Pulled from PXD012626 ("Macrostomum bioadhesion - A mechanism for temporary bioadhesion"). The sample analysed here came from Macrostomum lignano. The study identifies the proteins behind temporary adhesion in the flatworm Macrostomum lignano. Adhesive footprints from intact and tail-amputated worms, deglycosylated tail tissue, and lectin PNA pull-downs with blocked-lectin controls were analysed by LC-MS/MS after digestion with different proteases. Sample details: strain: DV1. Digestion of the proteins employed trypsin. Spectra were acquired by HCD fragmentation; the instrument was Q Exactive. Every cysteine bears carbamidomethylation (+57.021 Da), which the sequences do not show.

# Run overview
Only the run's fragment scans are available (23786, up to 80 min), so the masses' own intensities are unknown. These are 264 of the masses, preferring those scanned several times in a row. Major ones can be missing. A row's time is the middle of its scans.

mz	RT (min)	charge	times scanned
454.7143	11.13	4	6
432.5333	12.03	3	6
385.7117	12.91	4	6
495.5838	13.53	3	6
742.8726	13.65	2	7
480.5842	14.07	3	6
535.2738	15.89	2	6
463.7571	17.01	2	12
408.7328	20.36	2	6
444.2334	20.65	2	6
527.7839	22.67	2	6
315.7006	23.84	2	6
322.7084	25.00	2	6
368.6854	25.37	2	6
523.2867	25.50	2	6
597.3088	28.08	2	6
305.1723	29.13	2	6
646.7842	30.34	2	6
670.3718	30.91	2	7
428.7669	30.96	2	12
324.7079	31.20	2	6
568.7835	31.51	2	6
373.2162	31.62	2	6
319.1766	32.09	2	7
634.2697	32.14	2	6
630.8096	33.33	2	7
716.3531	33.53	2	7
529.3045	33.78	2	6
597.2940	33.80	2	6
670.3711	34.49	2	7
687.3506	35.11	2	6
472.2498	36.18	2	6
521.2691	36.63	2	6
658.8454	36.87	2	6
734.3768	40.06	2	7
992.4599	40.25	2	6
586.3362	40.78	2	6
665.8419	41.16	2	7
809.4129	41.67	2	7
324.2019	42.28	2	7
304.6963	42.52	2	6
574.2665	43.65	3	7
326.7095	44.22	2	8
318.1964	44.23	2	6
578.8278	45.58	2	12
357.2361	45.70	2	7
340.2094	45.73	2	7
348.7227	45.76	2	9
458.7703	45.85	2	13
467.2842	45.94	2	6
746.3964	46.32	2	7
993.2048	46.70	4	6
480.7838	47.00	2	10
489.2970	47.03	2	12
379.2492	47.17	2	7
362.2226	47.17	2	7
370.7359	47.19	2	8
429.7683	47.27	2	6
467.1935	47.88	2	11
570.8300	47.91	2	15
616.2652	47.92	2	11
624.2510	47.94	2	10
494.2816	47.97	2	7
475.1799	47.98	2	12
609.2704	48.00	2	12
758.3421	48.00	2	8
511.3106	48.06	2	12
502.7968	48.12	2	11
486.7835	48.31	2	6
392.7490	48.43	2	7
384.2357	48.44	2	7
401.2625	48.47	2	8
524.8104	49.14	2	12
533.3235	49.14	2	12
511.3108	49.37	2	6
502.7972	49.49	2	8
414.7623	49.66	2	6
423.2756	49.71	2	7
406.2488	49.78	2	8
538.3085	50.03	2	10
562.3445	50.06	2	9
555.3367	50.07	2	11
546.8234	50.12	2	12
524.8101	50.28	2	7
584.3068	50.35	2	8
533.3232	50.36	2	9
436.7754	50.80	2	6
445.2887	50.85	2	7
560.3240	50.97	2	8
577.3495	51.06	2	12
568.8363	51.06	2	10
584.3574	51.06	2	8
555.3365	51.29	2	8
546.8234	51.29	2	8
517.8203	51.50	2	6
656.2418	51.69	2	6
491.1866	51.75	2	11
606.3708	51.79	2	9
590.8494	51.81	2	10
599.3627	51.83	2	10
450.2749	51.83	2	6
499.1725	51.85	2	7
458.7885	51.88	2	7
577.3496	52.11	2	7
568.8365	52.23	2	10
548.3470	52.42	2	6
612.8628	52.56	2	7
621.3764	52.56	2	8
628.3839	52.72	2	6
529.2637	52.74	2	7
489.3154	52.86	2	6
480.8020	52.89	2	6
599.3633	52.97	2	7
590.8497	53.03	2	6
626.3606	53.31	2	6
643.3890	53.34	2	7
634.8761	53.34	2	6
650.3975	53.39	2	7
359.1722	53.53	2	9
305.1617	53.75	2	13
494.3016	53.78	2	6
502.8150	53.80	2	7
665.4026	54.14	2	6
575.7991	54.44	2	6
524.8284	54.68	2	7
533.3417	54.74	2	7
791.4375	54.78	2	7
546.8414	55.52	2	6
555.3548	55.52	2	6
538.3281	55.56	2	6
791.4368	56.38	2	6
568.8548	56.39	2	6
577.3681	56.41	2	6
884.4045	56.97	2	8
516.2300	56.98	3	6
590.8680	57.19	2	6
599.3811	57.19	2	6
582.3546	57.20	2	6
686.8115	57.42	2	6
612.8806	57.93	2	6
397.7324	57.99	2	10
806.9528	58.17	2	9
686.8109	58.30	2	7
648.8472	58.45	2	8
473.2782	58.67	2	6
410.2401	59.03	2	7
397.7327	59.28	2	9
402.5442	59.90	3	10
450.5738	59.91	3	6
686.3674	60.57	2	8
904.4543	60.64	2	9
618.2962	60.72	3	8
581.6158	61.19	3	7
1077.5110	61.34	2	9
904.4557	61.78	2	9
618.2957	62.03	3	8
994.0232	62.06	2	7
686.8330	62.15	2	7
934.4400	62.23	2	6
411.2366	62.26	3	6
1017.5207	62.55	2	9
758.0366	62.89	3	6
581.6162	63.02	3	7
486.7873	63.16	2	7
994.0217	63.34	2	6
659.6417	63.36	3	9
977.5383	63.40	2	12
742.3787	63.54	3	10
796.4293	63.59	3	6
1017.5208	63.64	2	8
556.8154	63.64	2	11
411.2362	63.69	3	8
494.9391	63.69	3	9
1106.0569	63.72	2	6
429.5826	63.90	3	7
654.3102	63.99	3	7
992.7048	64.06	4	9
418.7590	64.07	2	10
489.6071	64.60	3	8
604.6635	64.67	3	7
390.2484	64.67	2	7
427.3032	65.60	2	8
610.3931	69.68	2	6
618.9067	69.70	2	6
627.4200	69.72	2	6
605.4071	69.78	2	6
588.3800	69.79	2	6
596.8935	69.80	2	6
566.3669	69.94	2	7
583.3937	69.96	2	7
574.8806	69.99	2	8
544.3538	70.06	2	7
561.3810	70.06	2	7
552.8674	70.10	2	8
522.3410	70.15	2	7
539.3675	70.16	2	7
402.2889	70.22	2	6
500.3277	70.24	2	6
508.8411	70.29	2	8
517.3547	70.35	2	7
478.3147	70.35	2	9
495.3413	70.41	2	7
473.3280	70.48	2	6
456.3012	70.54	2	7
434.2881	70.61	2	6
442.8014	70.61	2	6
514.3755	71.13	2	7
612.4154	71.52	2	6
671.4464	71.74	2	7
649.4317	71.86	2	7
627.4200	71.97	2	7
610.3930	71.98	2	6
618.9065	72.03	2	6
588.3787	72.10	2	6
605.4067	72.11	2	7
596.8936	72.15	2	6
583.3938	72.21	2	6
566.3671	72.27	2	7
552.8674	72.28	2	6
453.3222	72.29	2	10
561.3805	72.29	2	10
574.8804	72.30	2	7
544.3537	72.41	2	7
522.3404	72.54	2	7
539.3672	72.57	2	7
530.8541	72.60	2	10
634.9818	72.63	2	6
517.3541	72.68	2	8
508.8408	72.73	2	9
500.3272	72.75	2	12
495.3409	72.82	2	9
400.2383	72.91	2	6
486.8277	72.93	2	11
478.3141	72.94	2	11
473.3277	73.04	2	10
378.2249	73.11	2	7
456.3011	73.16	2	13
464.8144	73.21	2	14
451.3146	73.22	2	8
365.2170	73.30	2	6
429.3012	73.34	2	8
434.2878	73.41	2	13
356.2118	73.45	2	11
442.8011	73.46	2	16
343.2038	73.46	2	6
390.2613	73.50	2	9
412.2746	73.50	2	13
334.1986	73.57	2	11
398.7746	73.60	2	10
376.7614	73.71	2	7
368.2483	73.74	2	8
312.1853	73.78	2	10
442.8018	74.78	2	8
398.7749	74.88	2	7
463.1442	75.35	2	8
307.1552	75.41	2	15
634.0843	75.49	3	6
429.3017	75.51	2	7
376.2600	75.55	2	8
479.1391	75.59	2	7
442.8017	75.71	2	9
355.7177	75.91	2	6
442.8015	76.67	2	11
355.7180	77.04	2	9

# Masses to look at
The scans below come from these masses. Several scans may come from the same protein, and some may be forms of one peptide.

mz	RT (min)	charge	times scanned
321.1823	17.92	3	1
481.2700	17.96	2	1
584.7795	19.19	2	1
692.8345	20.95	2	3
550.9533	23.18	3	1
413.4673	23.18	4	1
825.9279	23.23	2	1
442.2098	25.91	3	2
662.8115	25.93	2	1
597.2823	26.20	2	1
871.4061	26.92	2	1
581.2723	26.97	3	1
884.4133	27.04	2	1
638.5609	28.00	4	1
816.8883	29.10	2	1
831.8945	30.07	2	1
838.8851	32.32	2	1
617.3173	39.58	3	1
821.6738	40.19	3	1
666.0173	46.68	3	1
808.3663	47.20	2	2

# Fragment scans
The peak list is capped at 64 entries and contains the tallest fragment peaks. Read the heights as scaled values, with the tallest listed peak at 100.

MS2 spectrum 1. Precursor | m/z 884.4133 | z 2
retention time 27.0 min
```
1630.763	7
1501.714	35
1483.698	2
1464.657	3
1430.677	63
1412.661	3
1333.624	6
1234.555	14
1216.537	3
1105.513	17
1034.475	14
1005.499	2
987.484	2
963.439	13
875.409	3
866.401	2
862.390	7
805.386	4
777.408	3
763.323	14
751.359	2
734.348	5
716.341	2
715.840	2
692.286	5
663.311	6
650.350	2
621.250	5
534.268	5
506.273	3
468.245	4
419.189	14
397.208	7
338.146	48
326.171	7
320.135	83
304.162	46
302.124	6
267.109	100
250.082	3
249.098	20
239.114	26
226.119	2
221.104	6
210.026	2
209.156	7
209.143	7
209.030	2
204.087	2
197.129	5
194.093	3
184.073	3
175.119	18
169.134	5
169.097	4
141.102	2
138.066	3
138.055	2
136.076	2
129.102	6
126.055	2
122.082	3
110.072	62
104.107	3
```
Annotation: y1 +R (175.12), y2 +E (304.16), y3 +D (419.19), y5 +SD (621.25), y6 +A (692.29), y7 +A (763.32), y8 +V (862.39), y9 +T (963.44), y10 +A (1034.48), y11 +A (1105.51), y12 +E (1234.56), y13 +V (1333.62), y14 +P (1430.68), y14²⁺ (715.84), y15 +A (1501.71), y15²⁺ (751.36), y16 +E (1630.76), b2 +HE (267.11), b3 +A (338.15), b5 +PV (534.27), b6 +E (663.31), b7 +A (734.35), b8 +A (805.39), b10 +TV (1005.50), b15 (1464.66), y12-H2O (1216.54), y14-H2O (1412.66), y15-H2O (1483.70), b2-H2O (249.10), b3-H2O (320.14), b7-H2O (716.34), b10-H2O (987.48), a2 (239.11), a5 (506.27), prec-H2O²⁺ (875.41), int. AP-CO (141.10), int. AP (169.10), int. PV-CO (169.13), int. PV (197.13), int. PVE (326.17), int. EAPV (397.21), int. PVEAA (468.25), immonium H (110.07)
First choice: HEAPVEAATVAASDDER
How sure: 0.99
Source protein: Uncharacterized protein (BOX15_Mlig001776g1, A0A267GP68)

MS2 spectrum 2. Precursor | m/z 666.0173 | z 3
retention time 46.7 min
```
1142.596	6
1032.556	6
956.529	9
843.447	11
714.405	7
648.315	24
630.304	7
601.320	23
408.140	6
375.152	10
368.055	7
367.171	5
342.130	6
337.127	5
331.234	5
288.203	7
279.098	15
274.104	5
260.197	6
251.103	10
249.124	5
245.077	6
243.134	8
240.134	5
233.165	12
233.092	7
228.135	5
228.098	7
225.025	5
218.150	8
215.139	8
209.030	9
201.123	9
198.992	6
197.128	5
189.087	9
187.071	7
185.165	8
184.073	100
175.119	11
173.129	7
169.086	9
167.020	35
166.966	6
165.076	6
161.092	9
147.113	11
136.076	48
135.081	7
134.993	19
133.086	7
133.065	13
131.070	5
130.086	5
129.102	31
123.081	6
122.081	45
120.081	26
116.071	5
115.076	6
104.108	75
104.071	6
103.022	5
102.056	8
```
Annotation: y1 +K (147.11), y2 +A (218.15), y3 +I (331.23), y10 (1032.56), b2 +YD (279.10), b3 +E (408.14), y1-H2O (129.10), y1-NH3 (130.09), y2-NH3 (201.12), a2 (251.10), immonium E (102.06), immonium Y (136.08)
First choice: YDELAEKLSGETDLVIAK at M+2
How sure: 0.90
Source protein: Uncharacterized protein (BOX15_Mlig005470g1, A0A267GML3)

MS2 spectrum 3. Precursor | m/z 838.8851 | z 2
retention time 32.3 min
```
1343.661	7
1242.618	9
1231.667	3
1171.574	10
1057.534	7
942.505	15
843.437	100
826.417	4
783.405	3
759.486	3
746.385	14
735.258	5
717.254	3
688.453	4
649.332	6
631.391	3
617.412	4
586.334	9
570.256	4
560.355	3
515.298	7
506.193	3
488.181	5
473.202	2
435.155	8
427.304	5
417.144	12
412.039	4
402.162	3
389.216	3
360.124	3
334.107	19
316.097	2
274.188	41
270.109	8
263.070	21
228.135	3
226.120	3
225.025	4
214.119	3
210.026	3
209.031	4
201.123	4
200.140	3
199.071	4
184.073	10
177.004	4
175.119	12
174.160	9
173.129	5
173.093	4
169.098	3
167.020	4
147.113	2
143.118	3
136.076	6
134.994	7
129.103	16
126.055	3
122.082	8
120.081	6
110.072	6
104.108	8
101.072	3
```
Annotation: y1 +R (175.12), y2 +V (274.19), y3 +D (389.22), y5 +PY (649.33), y6 +P (746.39), y7 +P (843.44), y8 +V (942.51), y9 +D (1057.53), y10 +N (1171.57), y11 +A (1242.62), y12 +T (1343.66), b2 +M(ox)D (263.07), b3 +A (334.11), b4 +T (435.16), b5 +A (506.19), b7 +ND (735.26), y7-NH3 (826.42), b2-CH4SO (199.07), b3-CH4SO (270.11), b3-H2O (316.10), b4-H2O (417.14), b5-H2O (488.18), b7-H2O (717.25), int. AT (173.09), int. TAND (402.16), int. PPYD (473.20), int. PPPYD (570.26), immonium Y (136.08)
First choice: M(ox)DATANDVPPPYDVR
How sure: 0.99
Source protein: Uncharacterized protein (BOX15_Mlig005470g1, A0A267GML3)

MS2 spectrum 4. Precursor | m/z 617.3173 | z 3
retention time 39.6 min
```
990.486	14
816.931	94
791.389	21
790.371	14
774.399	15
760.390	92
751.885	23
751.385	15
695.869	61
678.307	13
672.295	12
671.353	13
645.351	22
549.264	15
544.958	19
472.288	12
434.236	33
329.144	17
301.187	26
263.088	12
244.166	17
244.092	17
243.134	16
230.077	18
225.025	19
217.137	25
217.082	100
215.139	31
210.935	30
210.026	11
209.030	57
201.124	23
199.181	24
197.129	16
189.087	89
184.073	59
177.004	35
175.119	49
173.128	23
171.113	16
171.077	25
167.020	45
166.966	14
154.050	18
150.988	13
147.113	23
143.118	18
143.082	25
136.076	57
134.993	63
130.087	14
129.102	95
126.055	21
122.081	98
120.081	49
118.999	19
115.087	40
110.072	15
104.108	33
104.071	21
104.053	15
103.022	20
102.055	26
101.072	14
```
Annotation: y1 +R (175.12), y4 +TTG (434.24), y5 +D (549.26), y6 +E (678.31), y7 +L (791.39), y11²⁺ (645.35), y12²⁺ +T (695.87), y13²⁺ +E (760.39), y14²⁺ +L (816.93), y14³⁺ (544.96), b2 +SE (217.08), y13-H2O²⁺ (751.39), a2 (189.09), immonium E (102.06), y13-H2O²⁺ 13C (751.89)
First choice: SELETVRKDLEDTTGR at M+1
How sure: 0.99
Source protein: FERM domain-containing protein (A0A1I8GCG6)

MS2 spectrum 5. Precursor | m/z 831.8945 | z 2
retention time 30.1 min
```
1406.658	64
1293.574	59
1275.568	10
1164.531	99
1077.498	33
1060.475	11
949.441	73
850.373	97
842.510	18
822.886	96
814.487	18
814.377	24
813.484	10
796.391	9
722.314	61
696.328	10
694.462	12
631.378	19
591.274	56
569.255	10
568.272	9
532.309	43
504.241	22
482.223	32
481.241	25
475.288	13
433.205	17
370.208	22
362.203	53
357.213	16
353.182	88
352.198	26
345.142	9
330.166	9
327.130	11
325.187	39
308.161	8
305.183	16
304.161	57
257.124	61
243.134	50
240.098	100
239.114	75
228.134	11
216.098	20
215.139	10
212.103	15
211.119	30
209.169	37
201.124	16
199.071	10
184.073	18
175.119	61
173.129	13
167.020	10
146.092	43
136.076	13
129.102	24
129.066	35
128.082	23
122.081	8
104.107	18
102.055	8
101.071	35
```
Annotation: y1 +R (175.12), y2 +E (304.16), y3 +E (433.21), y4 +A (504.24), y5 +S (591.27), y6 +M (722.31), y7 +Q (850.37), y8 +V (949.44), y9 +Q (1077.50), y10 +S (1164.53), y11 +E (1293.57), y12 +L (1406.66), b2 +QQ (257.12), b3 +L (370.21), y9-NH3 (1060.48), y11-H2O (1275.57), b2-H2O (239.11), b2-NH3 (240.10), b3-H2O (352.20), b3-NH3 (353.18), b4-H2O (481.24), b4-NH3 (482.22), b5-H2O (568.27), b5-NH3 (569.26), b6-H2O (696.33), b7-NH3 (796.39), a1 (101.07), prec-H2O²⁺ (822.89), int. LE-CO (215.14), int. SQ (216.10), int. QV (228.13), int. LE (243.13), int. ESQ-H2O (327.13), int. LES (330.17), int. ESQ (345.14), immonium E (102.06)
First choice: QQLESQVQMSAEER
How sure: 0.99
Source protein: FERM domain-containing protein (A0A1I8GCG6)

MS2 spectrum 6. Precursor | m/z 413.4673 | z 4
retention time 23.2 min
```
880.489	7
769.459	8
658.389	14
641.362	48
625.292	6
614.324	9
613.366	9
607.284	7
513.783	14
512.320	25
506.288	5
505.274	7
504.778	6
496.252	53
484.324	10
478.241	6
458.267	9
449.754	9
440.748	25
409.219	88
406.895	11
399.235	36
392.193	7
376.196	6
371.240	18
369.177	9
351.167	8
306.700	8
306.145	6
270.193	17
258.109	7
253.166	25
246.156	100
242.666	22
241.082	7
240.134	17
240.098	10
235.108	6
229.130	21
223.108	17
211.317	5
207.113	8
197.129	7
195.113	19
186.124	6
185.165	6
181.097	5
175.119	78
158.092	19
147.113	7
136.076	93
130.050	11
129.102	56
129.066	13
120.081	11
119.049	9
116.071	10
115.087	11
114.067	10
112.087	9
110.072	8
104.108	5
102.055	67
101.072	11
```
Annotation: y1 +R (175.12), y2 +A (246.16), y3 +Y (409.22), y4 +S (496.25), y5 +E (625.29), b2 +LR (270.19), b3 +E (399.24), b4 +L (512.32), b5 +E (641.36), b6 +K (769.46), b7²⁺ +E (449.75), b8²⁺ +Q (513.78), y1-NH3 (158.09), y2-NH3 (229.13), y3-NH3 (392.19), y4-H2O (478.24), y5-H2O (607.28), b2-NH3 (253.17), b7-H2O (880.49), b7-H2O²⁺ (440.75), b8-H2O²⁺ (504.78), b8-NH3²⁺ (505.27), a3 (371.24), a4 (484.32), a5 (613.37), int. YA-CO (207.11), int. YA (235.11), int. EQ-H2O (240.10), int. EQ (258.11), immonium Q (101.07), immonium E (102.06), immonium R-NH3 (112.09), immonium Y (136.08)
First choice: LRELEKEQESYAR
How sure: 0.99
Source protein: FERM domain-containing protein (A0A1I8GCG6)

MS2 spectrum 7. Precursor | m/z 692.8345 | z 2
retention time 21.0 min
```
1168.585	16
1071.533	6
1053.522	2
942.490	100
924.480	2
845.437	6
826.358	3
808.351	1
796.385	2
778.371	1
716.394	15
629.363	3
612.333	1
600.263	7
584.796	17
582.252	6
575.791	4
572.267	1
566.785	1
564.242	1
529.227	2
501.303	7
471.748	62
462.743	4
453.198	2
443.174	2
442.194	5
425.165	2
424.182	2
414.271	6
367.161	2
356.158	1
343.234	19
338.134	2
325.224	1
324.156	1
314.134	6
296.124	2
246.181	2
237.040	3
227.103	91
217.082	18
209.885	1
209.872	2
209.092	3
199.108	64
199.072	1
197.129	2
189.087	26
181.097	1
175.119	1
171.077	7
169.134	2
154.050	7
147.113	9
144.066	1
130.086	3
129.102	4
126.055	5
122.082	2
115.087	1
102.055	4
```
Annotation: y1 +K (147.11), y2 +V (246.18), y3 +P (343.23), y4 +A (414.27), y5 +S (501.30), y6 +Q (629.36), y7 +S (716.39), y8 +E (845.44), y9 +P (942.49), y9²⁺ (471.75), y10 +E (1071.53), y11 +P (1168.59), y11²⁺ (584.80), b2 +SE (217.08), b3 +P (314.13), b4 +E (443.17), y1-H2O (129.10), y1-NH3 (130.09), y3-H2O (325.22), y6-NH3 (612.33), y9-H2O (924.48), y9-H2O²⁺ (462.74), y10-H2O (1053.52), y11-H2O²⁺ (575.79), b2-H2O (199.07), b3-H2O (296.12), b4-H2O (425.17), a2 (189.09), int. PV-CO (169.13), int. PV (197.13), int. EP-CO (199.11), int. EP-H2O (209.09), int. EP (227.10), int. PEP (324.16), int. PESQ (442.19), int. EPEP (453.20), int. PESQS (529.23), int. PESQSA (600.26), immonium E (102.06)
First choice: SEPEPESQSAPVK
How sure: 0.99
Source protein: Uncharacterized protein (BOX15_Mlig005470g1, A0A267GML3)

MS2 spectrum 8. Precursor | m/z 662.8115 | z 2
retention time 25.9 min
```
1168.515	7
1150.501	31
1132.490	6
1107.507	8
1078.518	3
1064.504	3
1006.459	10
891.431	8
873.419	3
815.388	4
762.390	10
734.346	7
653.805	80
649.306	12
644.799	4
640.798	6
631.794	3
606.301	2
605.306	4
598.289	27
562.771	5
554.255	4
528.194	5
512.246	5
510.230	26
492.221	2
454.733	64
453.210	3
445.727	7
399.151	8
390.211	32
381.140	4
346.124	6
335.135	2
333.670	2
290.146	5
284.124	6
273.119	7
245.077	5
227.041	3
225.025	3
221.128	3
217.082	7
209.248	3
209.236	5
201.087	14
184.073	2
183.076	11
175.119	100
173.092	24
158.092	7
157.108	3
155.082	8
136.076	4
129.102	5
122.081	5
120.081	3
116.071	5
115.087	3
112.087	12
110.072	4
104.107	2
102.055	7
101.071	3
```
Annotation: y1 +R (175.12), y2 +D (290.15), y3 +Y (453.21), y4 +G (510.23), y5²⁺ +R (333.67), y6²⁺ +L (390.21), y7²⁺ +E (454.73), y8²⁺ +D (512.25), y9²⁺ +T (562.77), y10²⁺ +A (598.29), b2 +EA (201.09), b7 (815.39), b10 +GYD (1150.50), y1-H2O (157.11), y1-NH3 (158.09), y2-NH3 (273.12), y4-H2O (492.22), y5-NH3 (649.31), y6-NH3 (762.39), y7-NH3 (891.43), y7-H2O²⁺ (445.73), y8-NH3 (1006.46), y9-NH3 (1107.51), y9-NH3²⁺ (554.26), b2-H2O (183.08), b3-H2O (284.12), b4-H2O (399.15), b5-H2O (528.19), b10-H2O (1132.49), a1 (102.06), a2 (173.09), prec-H2O²⁺ (653.81), int. TD (217.08), int. DE (245.08), int. TDE (346.12), immonium R-NH3 (112.09), immonium Y (136.08)
First choice: EATDELRGYDR
How sure: 0.99
Source protein: Uncharacterized protein (BOX15_Mlig005470g1, A0A267GML3)

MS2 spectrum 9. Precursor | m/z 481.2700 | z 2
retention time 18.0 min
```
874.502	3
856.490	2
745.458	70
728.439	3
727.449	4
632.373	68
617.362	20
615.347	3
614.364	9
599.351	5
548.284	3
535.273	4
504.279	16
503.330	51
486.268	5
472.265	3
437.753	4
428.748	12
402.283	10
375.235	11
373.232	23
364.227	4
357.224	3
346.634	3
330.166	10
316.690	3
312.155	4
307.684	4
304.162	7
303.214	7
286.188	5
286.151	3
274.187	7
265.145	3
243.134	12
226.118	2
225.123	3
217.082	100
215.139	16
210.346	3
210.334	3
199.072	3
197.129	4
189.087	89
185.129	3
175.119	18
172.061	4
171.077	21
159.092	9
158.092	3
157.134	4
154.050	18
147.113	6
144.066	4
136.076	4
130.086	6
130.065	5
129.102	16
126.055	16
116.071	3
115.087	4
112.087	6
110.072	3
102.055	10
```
Annotation: y1 +K (147.11), y2 +R (303.21), y3 +V (402.28), y4 +T (503.33), y5 +E (632.37), y5²⁺ (316.69), y6 +L (745.46), y6²⁺ (373.23), y7 +E (874.50), y7²⁺ (437.75), b2 +SE (217.08), b3 +L (330.17), y1-H2O (129.10), y1-NH3 (130.09), y2-NH3 (286.19), y5-H2O (614.36), y5-NH3 (615.35), y5-H2O²⁺ (307.68), y6-H2O (727.45), y6-H2O²⁺ (364.23), y7-H2O (856.49), y7-H2O²⁺ (428.75), b2-H2O (199.07), b3-H2O (312.16), a2 (189.09), prec-H2O²⁺ (472.27), int. EL-CO (215.14), int. EL-H2O (225.12), int. EL (243.13), int. TVR (357.22), int. ETVR (486.27), immonium E (102.06), immonium R-NH3 (112.09)
First choice: SELETVRK
How sure: 0.99
Source protein: FERM domain-containing protein (A0A1I8GCG6)

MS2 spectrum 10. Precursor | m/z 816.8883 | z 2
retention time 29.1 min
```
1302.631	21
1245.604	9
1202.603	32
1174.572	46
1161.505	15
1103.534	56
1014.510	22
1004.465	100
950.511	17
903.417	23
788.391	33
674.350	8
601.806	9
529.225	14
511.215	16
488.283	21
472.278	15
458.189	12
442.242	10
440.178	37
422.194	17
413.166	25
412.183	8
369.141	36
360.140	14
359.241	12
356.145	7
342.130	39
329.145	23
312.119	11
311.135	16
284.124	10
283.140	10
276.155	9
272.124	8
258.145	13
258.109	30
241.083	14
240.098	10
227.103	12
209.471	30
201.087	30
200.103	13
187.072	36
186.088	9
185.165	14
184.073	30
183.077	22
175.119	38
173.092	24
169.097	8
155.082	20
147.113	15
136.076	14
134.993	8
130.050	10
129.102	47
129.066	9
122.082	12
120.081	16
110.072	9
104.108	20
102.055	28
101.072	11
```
Annotation: y1 +R (175.12), y3 +AI (359.24), y4 +E (488.28), y6 +AD (674.35), y7 +N (788.39), y8 +D (903.42), y9 +T (1004.47), y10 +V (1103.53), y11 +A (1174.57), y12 +A (1245.60), y13 +G (1302.63), b2 +EA (201.09), b5 +EGA (458.19), b6 +A (529.23), b2-H2O (183.08), b3-H2O (312.12), b4-H2O (369.14), b5-H2O (440.18), b6-H2O (511.22), a1 (102.06), a2 (173.09), int. GA-CO (101.07), int. GA (129.07), int. NA (186.09), int. EG (187.07), int. GAA (200.10), int. AEG-H2O (240.10), int. AEG (258.11), int. AEGA (329.15)
First choice: EAEGAAVTDNADEAIR at M+1
How sure: 0.90
Source protein: FERM domain-containing protein (A0A1I8GCG6)

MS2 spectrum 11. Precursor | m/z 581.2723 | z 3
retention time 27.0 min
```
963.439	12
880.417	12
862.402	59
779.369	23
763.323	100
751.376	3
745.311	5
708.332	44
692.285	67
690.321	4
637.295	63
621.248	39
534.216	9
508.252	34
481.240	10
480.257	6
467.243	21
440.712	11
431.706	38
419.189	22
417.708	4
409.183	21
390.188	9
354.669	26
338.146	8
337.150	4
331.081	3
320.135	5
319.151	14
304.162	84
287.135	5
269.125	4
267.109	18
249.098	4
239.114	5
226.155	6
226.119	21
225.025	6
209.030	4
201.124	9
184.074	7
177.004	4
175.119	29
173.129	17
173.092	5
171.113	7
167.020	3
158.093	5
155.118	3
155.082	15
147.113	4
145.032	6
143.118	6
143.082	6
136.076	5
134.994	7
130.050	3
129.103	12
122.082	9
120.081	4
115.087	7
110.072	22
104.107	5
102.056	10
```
Annotation: y1 +R (175.12), y2 +E (304.16), y3 +D (419.19), y4 +D (534.22), y5 +S (621.25), y6 +A (692.29), y7 +A (763.32), y9 +TV (963.44), b2 +HE (267.11), b3 +A (338.15), b4 +A (409.18), b5 +V (508.25), b6 +E (637.30), b6²⁺ (319.15), b7 +A (708.33), b7²⁺ (354.67), b8 +A (779.37), b8²⁺ (390.19), b9 +T (880.42), b9²⁺ (440.71), y1-NH3 (158.09), y2-NH3 (287.14), y7-H2O (745.31), b2-H2O (249.10), b3-H2O (320.14), b7-H2O (690.32), b10-H2O²⁺ (481.24), a2 (239.11), a5 (480.26), a8 (751.38), int. AA-CO (115.09), int. AA (143.08), int. AV-CO (143.12), int. AT-H2O (155.08), int. AV (171.11), int. AT (173.09), int. TV-CO (173.13), int. TV (201.12), immonium E (102.06), immonium H (110.07)
First choice: HEAAVEAATVAASDDER
How sure: 0.99
Source protein: a variant or close relative of Uncharacterized protein (BOX15_Mlig001776g1, A0A267GP68)

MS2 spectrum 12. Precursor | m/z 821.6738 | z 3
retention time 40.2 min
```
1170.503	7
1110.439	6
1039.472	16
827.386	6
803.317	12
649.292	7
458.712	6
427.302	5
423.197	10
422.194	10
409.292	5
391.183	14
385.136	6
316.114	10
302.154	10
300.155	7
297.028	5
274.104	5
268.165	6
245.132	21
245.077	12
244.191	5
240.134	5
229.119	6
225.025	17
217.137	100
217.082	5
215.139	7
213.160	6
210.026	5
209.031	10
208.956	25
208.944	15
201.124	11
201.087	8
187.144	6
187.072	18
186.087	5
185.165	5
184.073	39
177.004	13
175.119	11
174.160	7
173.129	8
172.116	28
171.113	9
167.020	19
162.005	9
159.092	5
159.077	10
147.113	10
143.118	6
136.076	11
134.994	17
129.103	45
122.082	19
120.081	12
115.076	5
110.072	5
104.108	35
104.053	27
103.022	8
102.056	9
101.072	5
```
Annotation: y3 +KED (391.18), y7 (827.39), y9 +PD (1039.47), y10 +M (1170.50), b2 +ML (245.13), b3 +G (302.15), y2-H2O (245.08), a2 (217.14), int. SDA (274.10), int. LGE (300.16), int. GEE (316.11), int. PDHDAL (649.29), immonium E (102.06), immonium M (104.05), immonium H (110.07)
First choice: MLGEESDAAEMEMPDHDALKED
How sure: 0.90
Source protein: Uncharacterized protein (BOX15_Mlig001776g1, A0A267GP68)

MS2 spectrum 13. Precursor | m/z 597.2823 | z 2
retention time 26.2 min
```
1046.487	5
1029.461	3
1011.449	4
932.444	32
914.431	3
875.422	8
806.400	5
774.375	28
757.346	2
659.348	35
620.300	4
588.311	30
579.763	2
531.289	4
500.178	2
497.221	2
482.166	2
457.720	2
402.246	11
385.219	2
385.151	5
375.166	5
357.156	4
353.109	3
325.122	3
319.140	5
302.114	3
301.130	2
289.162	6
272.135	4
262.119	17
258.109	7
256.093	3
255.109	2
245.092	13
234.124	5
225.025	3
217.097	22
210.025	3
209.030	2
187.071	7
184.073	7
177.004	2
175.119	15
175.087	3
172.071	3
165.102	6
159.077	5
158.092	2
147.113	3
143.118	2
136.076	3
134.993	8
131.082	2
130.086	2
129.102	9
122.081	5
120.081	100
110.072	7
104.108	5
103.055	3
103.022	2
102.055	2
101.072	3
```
Annotation: y1 +R (175.12), y2 +N (289.16), y3 +L (402.25), y4 +E (531.29), y5 +G (588.31), y6 +A (659.35), y7 +D (774.38), y8 +T (875.42), y9 +G (932.44), y10 +N (1046.49), b2 +FN (262.12), b3 +G (319.14), y1-NH3 (158.09), y2-NH3 (272.14), y3-NH3 (385.22), y7-NH3 (757.35), y9-H2O (914.43), y9-H2O²⁺ (457.72), y10-NH3 (1029.46), b2-NH3 (245.09), b3-H2O (301.13), b3-NH3 (302.11), a2 (234.12), int. GT-CO (131.08), int. GT (159.08), int. NG (172.07), int. DA (187.07), int. AGE (258.11), immonium E (102.06), immonium F (120.08)
First choice: FNGTDAGELNR
How sure: 0.99
Source protein: Nudix hydrolase domain-containing protein (BOX15_Mlig031650g1, A0A267DGM8)

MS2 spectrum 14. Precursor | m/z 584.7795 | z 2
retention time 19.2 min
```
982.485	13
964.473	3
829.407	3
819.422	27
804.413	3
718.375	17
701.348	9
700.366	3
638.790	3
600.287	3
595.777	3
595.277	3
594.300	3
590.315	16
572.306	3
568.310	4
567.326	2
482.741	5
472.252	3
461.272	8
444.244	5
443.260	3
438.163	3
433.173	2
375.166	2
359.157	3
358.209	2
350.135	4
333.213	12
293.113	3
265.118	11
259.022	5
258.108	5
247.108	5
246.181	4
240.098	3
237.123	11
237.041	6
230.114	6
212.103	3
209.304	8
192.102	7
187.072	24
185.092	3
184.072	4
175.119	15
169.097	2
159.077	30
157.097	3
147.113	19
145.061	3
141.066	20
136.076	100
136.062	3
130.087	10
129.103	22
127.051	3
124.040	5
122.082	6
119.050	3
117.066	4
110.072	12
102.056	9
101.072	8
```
Annotation: y1 +K (147.11), y2 +V (246.18), y3 +S (333.21), y4 +Q (461.27), y5 +E (590.32), y6 +Q (718.38), y7 +T (819.42), y8 +Y (982.49), b2 +GE (187.07), b3 +Y (350.14), y1-H2O (129.10), y1-NH3 (130.09), y4-H2O (443.26), y4-NH3 (444.24), y5-H2O (572.31), y6-H2O (700.37), y6-NH3 (701.35), y8-H2O (964.47), y8-H2O²⁺ (482.74), b4-H2O (433.17), a2 (159.08), int. TQ-H2O (212.10), int. TQ (230.11), int. YT-CO (237.12), int. QE-H2O (240.10), int. YT-H2O (247.11), int. QE (258.11), int. YT (265.12), int. EY (293.11), int. TQE (359.16), immonium Q (101.07), immonium E (102.06), immonium Y (136.08)
First choice: GEYTQEQSVK
How sure: 0.99
Source protein: FERM domain-containing protein (A0A1I8GCG6)

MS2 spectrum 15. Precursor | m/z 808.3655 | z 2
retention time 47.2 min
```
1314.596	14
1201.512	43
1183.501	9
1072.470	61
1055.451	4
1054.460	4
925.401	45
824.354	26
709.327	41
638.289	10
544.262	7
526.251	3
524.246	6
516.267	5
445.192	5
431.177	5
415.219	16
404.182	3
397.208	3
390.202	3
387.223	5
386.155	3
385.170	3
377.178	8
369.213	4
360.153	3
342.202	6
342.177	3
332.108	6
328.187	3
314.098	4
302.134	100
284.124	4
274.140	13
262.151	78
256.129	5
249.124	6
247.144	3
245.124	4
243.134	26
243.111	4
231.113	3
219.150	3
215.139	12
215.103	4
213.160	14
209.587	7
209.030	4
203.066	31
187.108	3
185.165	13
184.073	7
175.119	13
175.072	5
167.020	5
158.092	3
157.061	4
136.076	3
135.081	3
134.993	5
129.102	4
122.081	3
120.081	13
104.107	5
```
Annotation: y1 +R (175.12), y2 +S (262.15), y3 +D (377.18), y4 +F (524.25), y5 +N (638.29), y6 +A (709.33), y7 +D (824.35), y8 +T (925.40), y9 +F (1072.47), y10 +E (1201.51), y11 +L (1314.60), b2 +SD (203.07), b3 +V (302.13), b4 +L (415.22), b5 +E (544.26), y1-NH3 (158.09), y2-NH3 (245.12), y3-NH3 (360.15), y9-H2O (1054.46), y9-NH3 (1055.45), y10-H2O (1183.50), b3-H2O (284.12), b4-H2O (397.21), b5-H2O (526.25), a2 (175.07), a3 (274.14), a4 (387.22), a5 (516.27), int. VL-CO (185.17), int. DV-CO (187.11), int. VL (213.16), int. DV (215.10), int. LE-CO (215.14), int. FT-H2O (231.11), int. LE (243.13), int. FT (249.12), int. DVL (328.19), int. VLE (342.20), int. LEF (390.20), immonium F (120.08)
First choice: SDVLEFTDANFDSR
How sure: 0.99
Source protein: Uncharacterized protein (BOX15_Mlig005470g1, A0A267GML3)

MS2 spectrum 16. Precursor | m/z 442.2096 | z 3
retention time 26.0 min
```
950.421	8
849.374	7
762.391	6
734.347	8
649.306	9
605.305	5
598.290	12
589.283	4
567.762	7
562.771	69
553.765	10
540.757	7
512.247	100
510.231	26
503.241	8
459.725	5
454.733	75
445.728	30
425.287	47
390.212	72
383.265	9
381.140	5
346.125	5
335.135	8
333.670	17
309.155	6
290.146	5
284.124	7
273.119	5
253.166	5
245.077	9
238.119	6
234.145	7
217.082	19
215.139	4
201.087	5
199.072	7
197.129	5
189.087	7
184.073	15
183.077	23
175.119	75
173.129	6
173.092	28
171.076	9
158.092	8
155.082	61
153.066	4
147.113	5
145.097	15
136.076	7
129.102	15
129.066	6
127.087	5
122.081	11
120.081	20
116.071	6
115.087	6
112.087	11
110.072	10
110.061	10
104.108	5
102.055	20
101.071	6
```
Same neutral mass as scan 8, in a different charge state and at about the same time. The peaks in common include scan 8's y2, y4, y5²⁺, y6²⁺, y7²⁺, y8²⁺, y9²⁺ and y10²⁺.
Annotation: y1 +R (175.12), y2 +D (290.15), y4 +GY (510.23), y5²⁺ +R (333.67), y6²⁺ +L (390.21), y7²⁺ +E (454.73), y8²⁺ +D (512.25), y9²⁺ +T (562.77), y10²⁺ +A (598.29), b2 +EA (201.09), y1-NH3 (158.09), y2-NH3 (273.12), y5-NH3 (649.31), y6-NH3 (762.39), y7-H2O²⁺ (445.73), y8-H2O²⁺ (503.24), y9-H2O²⁺ (553.77), y10-H2O²⁺ (589.28), b2-H2O (183.08), b3-H2O (284.12), a1 (102.06), a2 (173.09), int. TD-CO (189.09), int. TD-H2O (199.07), int. TD (217.08), int. DE (245.08), int. TDE (346.13), immonium R-NH3 (112.09), immonium Y (136.08)
First choice: EATDELRGYDR
How sure: 0.99
Source protein: Uncharacterized protein (BOX15_Mlig005470g1, A0A267GML3)

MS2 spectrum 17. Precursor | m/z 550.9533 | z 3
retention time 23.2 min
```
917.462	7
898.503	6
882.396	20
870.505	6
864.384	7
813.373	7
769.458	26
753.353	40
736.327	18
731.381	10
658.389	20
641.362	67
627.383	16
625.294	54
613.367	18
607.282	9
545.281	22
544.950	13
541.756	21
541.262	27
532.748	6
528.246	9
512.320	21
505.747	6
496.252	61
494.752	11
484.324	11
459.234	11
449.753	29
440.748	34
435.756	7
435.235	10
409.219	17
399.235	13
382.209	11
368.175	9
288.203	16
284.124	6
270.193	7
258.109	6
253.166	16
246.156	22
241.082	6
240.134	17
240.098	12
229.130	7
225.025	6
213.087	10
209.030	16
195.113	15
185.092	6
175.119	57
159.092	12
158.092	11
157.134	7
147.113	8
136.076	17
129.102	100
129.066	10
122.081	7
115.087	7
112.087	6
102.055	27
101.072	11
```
Same neutral mass as scan 6, in a different charge state and at about the same time. Shared peaks include that scan's b5, b6, b7²⁺, y1, y2, y3, y4 and y5.
Annotation: y1 +R (175.12), y2 +A (246.16), y3 +Y (409.22), y4 +S (496.25), y5 +E (625.29), y6 +Q (753.35), y7 +E (882.40), y8²⁺ +K (505.75), b2 +LR (270.19), b3 +E (399.24), b4 +L (512.32), b5 +E (641.36), b6 +K (769.46), b7 +E (898.50), b7²⁺ (449.75), y1-NH3 (158.09), y2-NH3 (229.13), y5-H2O (607.28), y6-NH3 (736.33), y6-H2O²⁺ (368.18), y7-H2O (864.38), b2-NH3 (253.17), b3-NH3 (382.21), b7-H2O²⁺ (440.75), a4 (484.32), a5 (613.37), a7 (870.51), prec-H2O³⁺ (544.95), prec-NH3³⁺ (545.28), int. EQ-H2O (240.10), int. EQ (258.11), immonium Q (101.07), immonium E (102.06), immonium R-NH3 (112.09), immonium Y (136.08)
First choice: LRELEKEQESYAR
How sure: 0.99
Source protein: FERM domain-containing protein (A0A1I8GCG6)

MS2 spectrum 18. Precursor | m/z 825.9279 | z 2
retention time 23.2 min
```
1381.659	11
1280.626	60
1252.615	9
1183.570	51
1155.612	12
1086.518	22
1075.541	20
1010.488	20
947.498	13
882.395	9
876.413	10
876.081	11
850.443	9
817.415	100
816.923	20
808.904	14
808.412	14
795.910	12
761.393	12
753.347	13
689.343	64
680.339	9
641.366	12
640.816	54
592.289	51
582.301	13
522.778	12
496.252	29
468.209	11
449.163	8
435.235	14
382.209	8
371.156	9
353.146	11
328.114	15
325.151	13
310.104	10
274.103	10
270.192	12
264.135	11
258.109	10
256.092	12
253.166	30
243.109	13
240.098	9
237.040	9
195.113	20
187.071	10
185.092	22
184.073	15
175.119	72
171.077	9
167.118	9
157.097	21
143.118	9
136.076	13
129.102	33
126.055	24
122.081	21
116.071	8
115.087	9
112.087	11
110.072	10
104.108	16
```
Same neutral mass as scan 6, in a different charge state and at about the same time. Shared peaks include that scan's b2, b5, y1 and y4.
Annotation: y1 +R (175.12), y4 +SYA (496.25), y6 +QE (753.35), y7 +E (882.40), y8 +K (1010.49), y10 +LE (1252.62), y11 +E (1381.66), b2 +LR (270.19), b5 +ELE (641.37), b9 (1155.61), b2-NH3 (253.17), b3-NH3 (382.21), prec-H2O²⁺ (816.92), prec-NH3²⁺ (817.42), immonium R-NH3 (112.09), immonium Y (136.08)
First choice: LRELEKEQESYAR
How sure: 0.99
Source protein: FERM domain-containing protein (A0A1I8GCG6)

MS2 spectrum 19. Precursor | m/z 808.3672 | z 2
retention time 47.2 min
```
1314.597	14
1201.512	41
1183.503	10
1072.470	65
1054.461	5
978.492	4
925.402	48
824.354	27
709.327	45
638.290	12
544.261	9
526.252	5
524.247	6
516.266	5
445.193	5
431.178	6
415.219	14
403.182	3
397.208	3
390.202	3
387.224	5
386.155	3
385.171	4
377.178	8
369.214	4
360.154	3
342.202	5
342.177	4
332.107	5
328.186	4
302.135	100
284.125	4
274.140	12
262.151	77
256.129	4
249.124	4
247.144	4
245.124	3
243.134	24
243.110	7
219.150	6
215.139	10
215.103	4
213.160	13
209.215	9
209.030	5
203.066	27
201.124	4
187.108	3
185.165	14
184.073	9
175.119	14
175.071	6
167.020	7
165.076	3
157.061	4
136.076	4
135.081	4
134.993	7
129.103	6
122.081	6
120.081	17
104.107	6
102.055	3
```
Same precursor as scan 15 and at about the same time. Recurring here: that scan's y4, y5, y6, y7, y8, y9, y10 and y11.
Annotation: y1 +R (175.12), y2 +S (262.15), y3 +D (377.18), y4 +F (524.25), y5 +N (638.29), y6 +A (709.33), y7 +D (824.35), y8 +T (925.40), y9 +F (1072.47), y10 +E (1201.51), y11 +L (1314.60), b2 +SD (203.07), b3 +V (302.14), b4 +L (415.22), b5 +E (544.26), y2-NH3 (245.12), y3-NH3 (360.15), y9-H2O (1054.46), y10-H2O (1183.50), b3-H2O (284.13), b4-H2O (397.21), b5-H2O (526.25), a2 (175.07), a3 (274.14), a4 (387.22), a5 (516.27), int. VL-CO (185.17), int. DV-CO (187.11), int. VL (213.16), int. DV (215.10), int. LE-CO (215.14), int. LE (243.13), int. FT (249.12), int. DVL (328.19), int. VLE (342.20), int. LEF (390.20), immonium E (102.06), immonium F (120.08)
First choice: SDVLEFTDANFDSR
How sure: 0.99
Source protein: Uncharacterized protein (BOX15_Mlig005470g1, A0A267GML3)

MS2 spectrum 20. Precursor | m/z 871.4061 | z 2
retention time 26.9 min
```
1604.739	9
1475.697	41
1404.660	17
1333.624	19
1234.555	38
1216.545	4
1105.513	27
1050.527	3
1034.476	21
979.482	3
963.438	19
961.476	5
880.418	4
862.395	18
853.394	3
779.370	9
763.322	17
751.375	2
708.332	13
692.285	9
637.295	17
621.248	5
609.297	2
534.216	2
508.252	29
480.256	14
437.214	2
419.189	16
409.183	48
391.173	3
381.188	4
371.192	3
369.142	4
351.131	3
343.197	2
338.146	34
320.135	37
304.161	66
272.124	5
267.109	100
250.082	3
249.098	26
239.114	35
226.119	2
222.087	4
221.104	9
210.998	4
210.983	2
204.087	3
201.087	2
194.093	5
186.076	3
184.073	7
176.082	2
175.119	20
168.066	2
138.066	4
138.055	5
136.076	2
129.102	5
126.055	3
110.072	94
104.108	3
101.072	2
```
The same neutral mass as scan 11, at another charge and at about the same time. Shared peaks include scan 11's y1, y2, y3, y4, y5, y6, y7 and y9.
Annotation: y1 +R (175.12), y2 +E (304.16), y3 +D (419.19), y4 +D (534.22), y5 +S (621.25), y6 +A (692.29), y7 +A (763.32), y8 +V (862.40), y9 +T (963.44), y10 +A (1034.48), y11 +A (1105.51), y12 +E (1234.56), y13 +V (1333.62), y14 +A (1404.66), y15 +A (1475.70), y16 +E (1604.74), b2 +HE (267.11), b3 +A (338.15), b4 +A (409.18), b5 +V (508.25), b6 +E (637.30), b7 +A (708.33), b8 +A (779.37), b9 +T (880.42), b10 +V (979.48), b11 +A (1050.53), y12-H2O (1216.55), b2-H2O (249.10), b3-H2O (320.14), b4-H2O (391.17), b10-H2O (961.48), a2 (239.11), a4 (381.19), a5 (480.26), a6 (609.30), a8 (751.38), int. EA (201.09), int. EAA (272.12), int. AATV (343.20), int. EAAV (371.19), immonium H (110.07)
First choice: HEAAVEAATVAASDDER
How sure: 0.99
Source protein: a variant or close relative of Uncharacterized protein (BOX15_Mlig001776g1, A0A267GP68)

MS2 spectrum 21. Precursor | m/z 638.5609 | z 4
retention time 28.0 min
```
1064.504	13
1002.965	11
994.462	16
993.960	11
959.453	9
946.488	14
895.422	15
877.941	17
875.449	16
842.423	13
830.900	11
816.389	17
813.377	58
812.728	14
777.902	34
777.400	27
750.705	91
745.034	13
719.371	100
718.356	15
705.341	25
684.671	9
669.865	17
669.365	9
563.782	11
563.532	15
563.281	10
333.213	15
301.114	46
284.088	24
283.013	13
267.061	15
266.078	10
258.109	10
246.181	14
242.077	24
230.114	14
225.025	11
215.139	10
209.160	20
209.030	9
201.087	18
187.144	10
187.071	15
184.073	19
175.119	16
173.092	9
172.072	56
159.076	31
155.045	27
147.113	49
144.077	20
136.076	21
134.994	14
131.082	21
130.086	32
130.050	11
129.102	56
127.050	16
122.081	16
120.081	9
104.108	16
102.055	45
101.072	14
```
Annotation: y1 +K (147.11), y2 +V (246.18), y3 +S (333.21), y12²⁺ (719.37), y17³⁺ (684.67), y18³⁺ +T (718.36), y19³⁺ +P (750.71), y19⁴⁺ (563.28), y21³⁺ +GE (812.73), b2 +NG (172.07), b3 +E (301.11), y1-H2O (129.10), y1-NH3 (130.09), b2-NH3 (155.05), b3-NH3 (284.09), a2 (144.08), immonium Q (101.07), immonium E (102.06), immonium Y (136.08), y19⁴⁺ 13C (563.53), y19⁴⁺ 13C2 (563.78)
First choice: NGEPTVDREDIRGEYTQEQSVK at M+1
How sure: 0.90
Source protein: FERM domain-containing protein (A0A1I8GCG6)

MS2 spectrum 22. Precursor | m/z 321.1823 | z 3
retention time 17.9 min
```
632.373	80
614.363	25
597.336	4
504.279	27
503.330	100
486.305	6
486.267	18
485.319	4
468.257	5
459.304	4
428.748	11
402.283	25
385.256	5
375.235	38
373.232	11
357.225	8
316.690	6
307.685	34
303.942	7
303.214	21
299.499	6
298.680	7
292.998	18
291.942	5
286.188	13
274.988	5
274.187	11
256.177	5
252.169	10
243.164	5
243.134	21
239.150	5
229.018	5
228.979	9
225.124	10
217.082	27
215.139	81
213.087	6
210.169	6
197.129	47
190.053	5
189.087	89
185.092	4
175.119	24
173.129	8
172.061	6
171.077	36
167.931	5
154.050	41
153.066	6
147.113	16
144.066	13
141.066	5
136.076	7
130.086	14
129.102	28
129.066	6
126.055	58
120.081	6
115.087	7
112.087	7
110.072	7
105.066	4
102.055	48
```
Same neutral mass as scan 9, at another charge and at about the same time. The peaks in common include that scan's b2, y1, y2, y3, y4, y5, y5²⁺ and y6²⁺.
Annotation: y1 +K (147.11), y2 +R (303.21), y3 +V (402.28), y4 +T (503.33), y4²⁺ (252.17), y5 +E (632.37), y5²⁺ (316.69), y6²⁺ +L (373.23), b2 +SE (217.08), y1-H2O (129.10), y1-NH3 (130.09), y2-NH3 (286.19), y3-NH3 (385.26), y4-H2O (485.32), y4-NH3 (486.31), y4-H2O²⁺ (243.16), y5-H2O (614.36), y5-H2O²⁺ (307.69), y7-H2O²⁺ (428.75), a2 (189.09), int. EL-CO (215.14), int. EL-H2O (225.12), int. EL (243.13), int. VR (256.18), int. TVR (357.23), int. ETVR (486.27), immonium E (102.06), immonium R-NH3 (112.09)
First choice: SELETVRK
How sure: 0.99
Source protein: FERM domain-containing protein (A0A1I8GCG6)

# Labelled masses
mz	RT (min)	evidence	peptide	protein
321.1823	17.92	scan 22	SELETVRK	FERM domain-containing protein (A0A1I8GCG6)
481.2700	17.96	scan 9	SELETVRK	FERM domain-containing protein (A0A1I8GCG6)
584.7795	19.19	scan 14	GEYTQEQSVK	FERM domain-containing protein (A0A1I8GCG6)
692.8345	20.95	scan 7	SEPEPESQSAPVK	Uncharacterized protein (A0A267GML3)
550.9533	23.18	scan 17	LRELEKEQESYAR	FERM domain-containing protein (A0A1I8GCG6)
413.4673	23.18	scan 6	LRELEKEQESYAR	FERM domain-containing protein (A0A1I8GCG6)
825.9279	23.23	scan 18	LRELEKEQESYAR	FERM domain-containing protein (A0A1I8GCG6)
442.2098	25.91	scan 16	EATDELRGYDR	Uncharacterized protein (A0A267GML3)
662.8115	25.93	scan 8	EATDELRGYDR	Uncharacterized protein (A0A267GML3)
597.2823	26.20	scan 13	FNGTDAGELNR	Nudix hydrolase domain-containing protein (A0A267DGM8)
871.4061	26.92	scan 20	HEAAVEAATVAASDDER	a variant or close relative of Uncharacterized protein (A0A267GP68)
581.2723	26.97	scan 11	HEAAVEAATVAASDDER	a variant or close relative of Uncharacterized protein (A0A267GP68)
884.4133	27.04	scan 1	HEAPVEAATVAASDDER	Uncharacterized protein (A0A267GP68)
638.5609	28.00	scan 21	NGEPTVDREDIRGEYTQEQSVK at M+1	FERM domain-containing protein (A0A1I8GCG6)
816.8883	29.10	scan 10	EAEGAAVTDNADEAIR at M+1	FERM domain-containing protein (A0A1I8GCG6)
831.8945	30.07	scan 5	QQLESQVQMSAEER	FERM domain-containing protein (A0A1I8GCG6)
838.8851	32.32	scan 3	M(ox)DATANDVPPPYDVR	Uncharacterized protein (A0A267GML3)
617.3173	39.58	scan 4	SELETVRKDLEDTTGR at M+1	FERM domain-containing protein (A0A1I8GCG6)
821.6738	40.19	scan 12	MLGEESDAAEMEMPDHDALKED	Uncharacterized protein (A0A267GP68)
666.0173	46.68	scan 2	YDELAEKLSGETDLVIAK at M+2	Uncharacterized protein (A0A267GML3)
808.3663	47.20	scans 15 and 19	SDVLEFTDANFDSR	Uncharacterized protein (A0A267GML3)

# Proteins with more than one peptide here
- Scans 1, 11, 12 and 20: 3 peptides of Uncharacterized protein (BOX15_Mlig001776g1, A0A267GP68) or of its close relatives.
- Scans 2, 3, 7, 8, 15, 16 and 19: 5 peptides of Uncharacterized protein (BOX15_Mlig005470g1, A0A267GML3). These scans cover residues 20-33, 355-367, 404-436 and 471-481 of its 490 residues.
- Scans 4, 5, 6, 9, 10, 14, 17, 18, 21 and 22: 7 peptides of FERM domain-containing protein (A0A1I8GCG6). These scans cover residues 346-358, 396-409, 442-457, 518-539 and 855-870 of its 884 residues.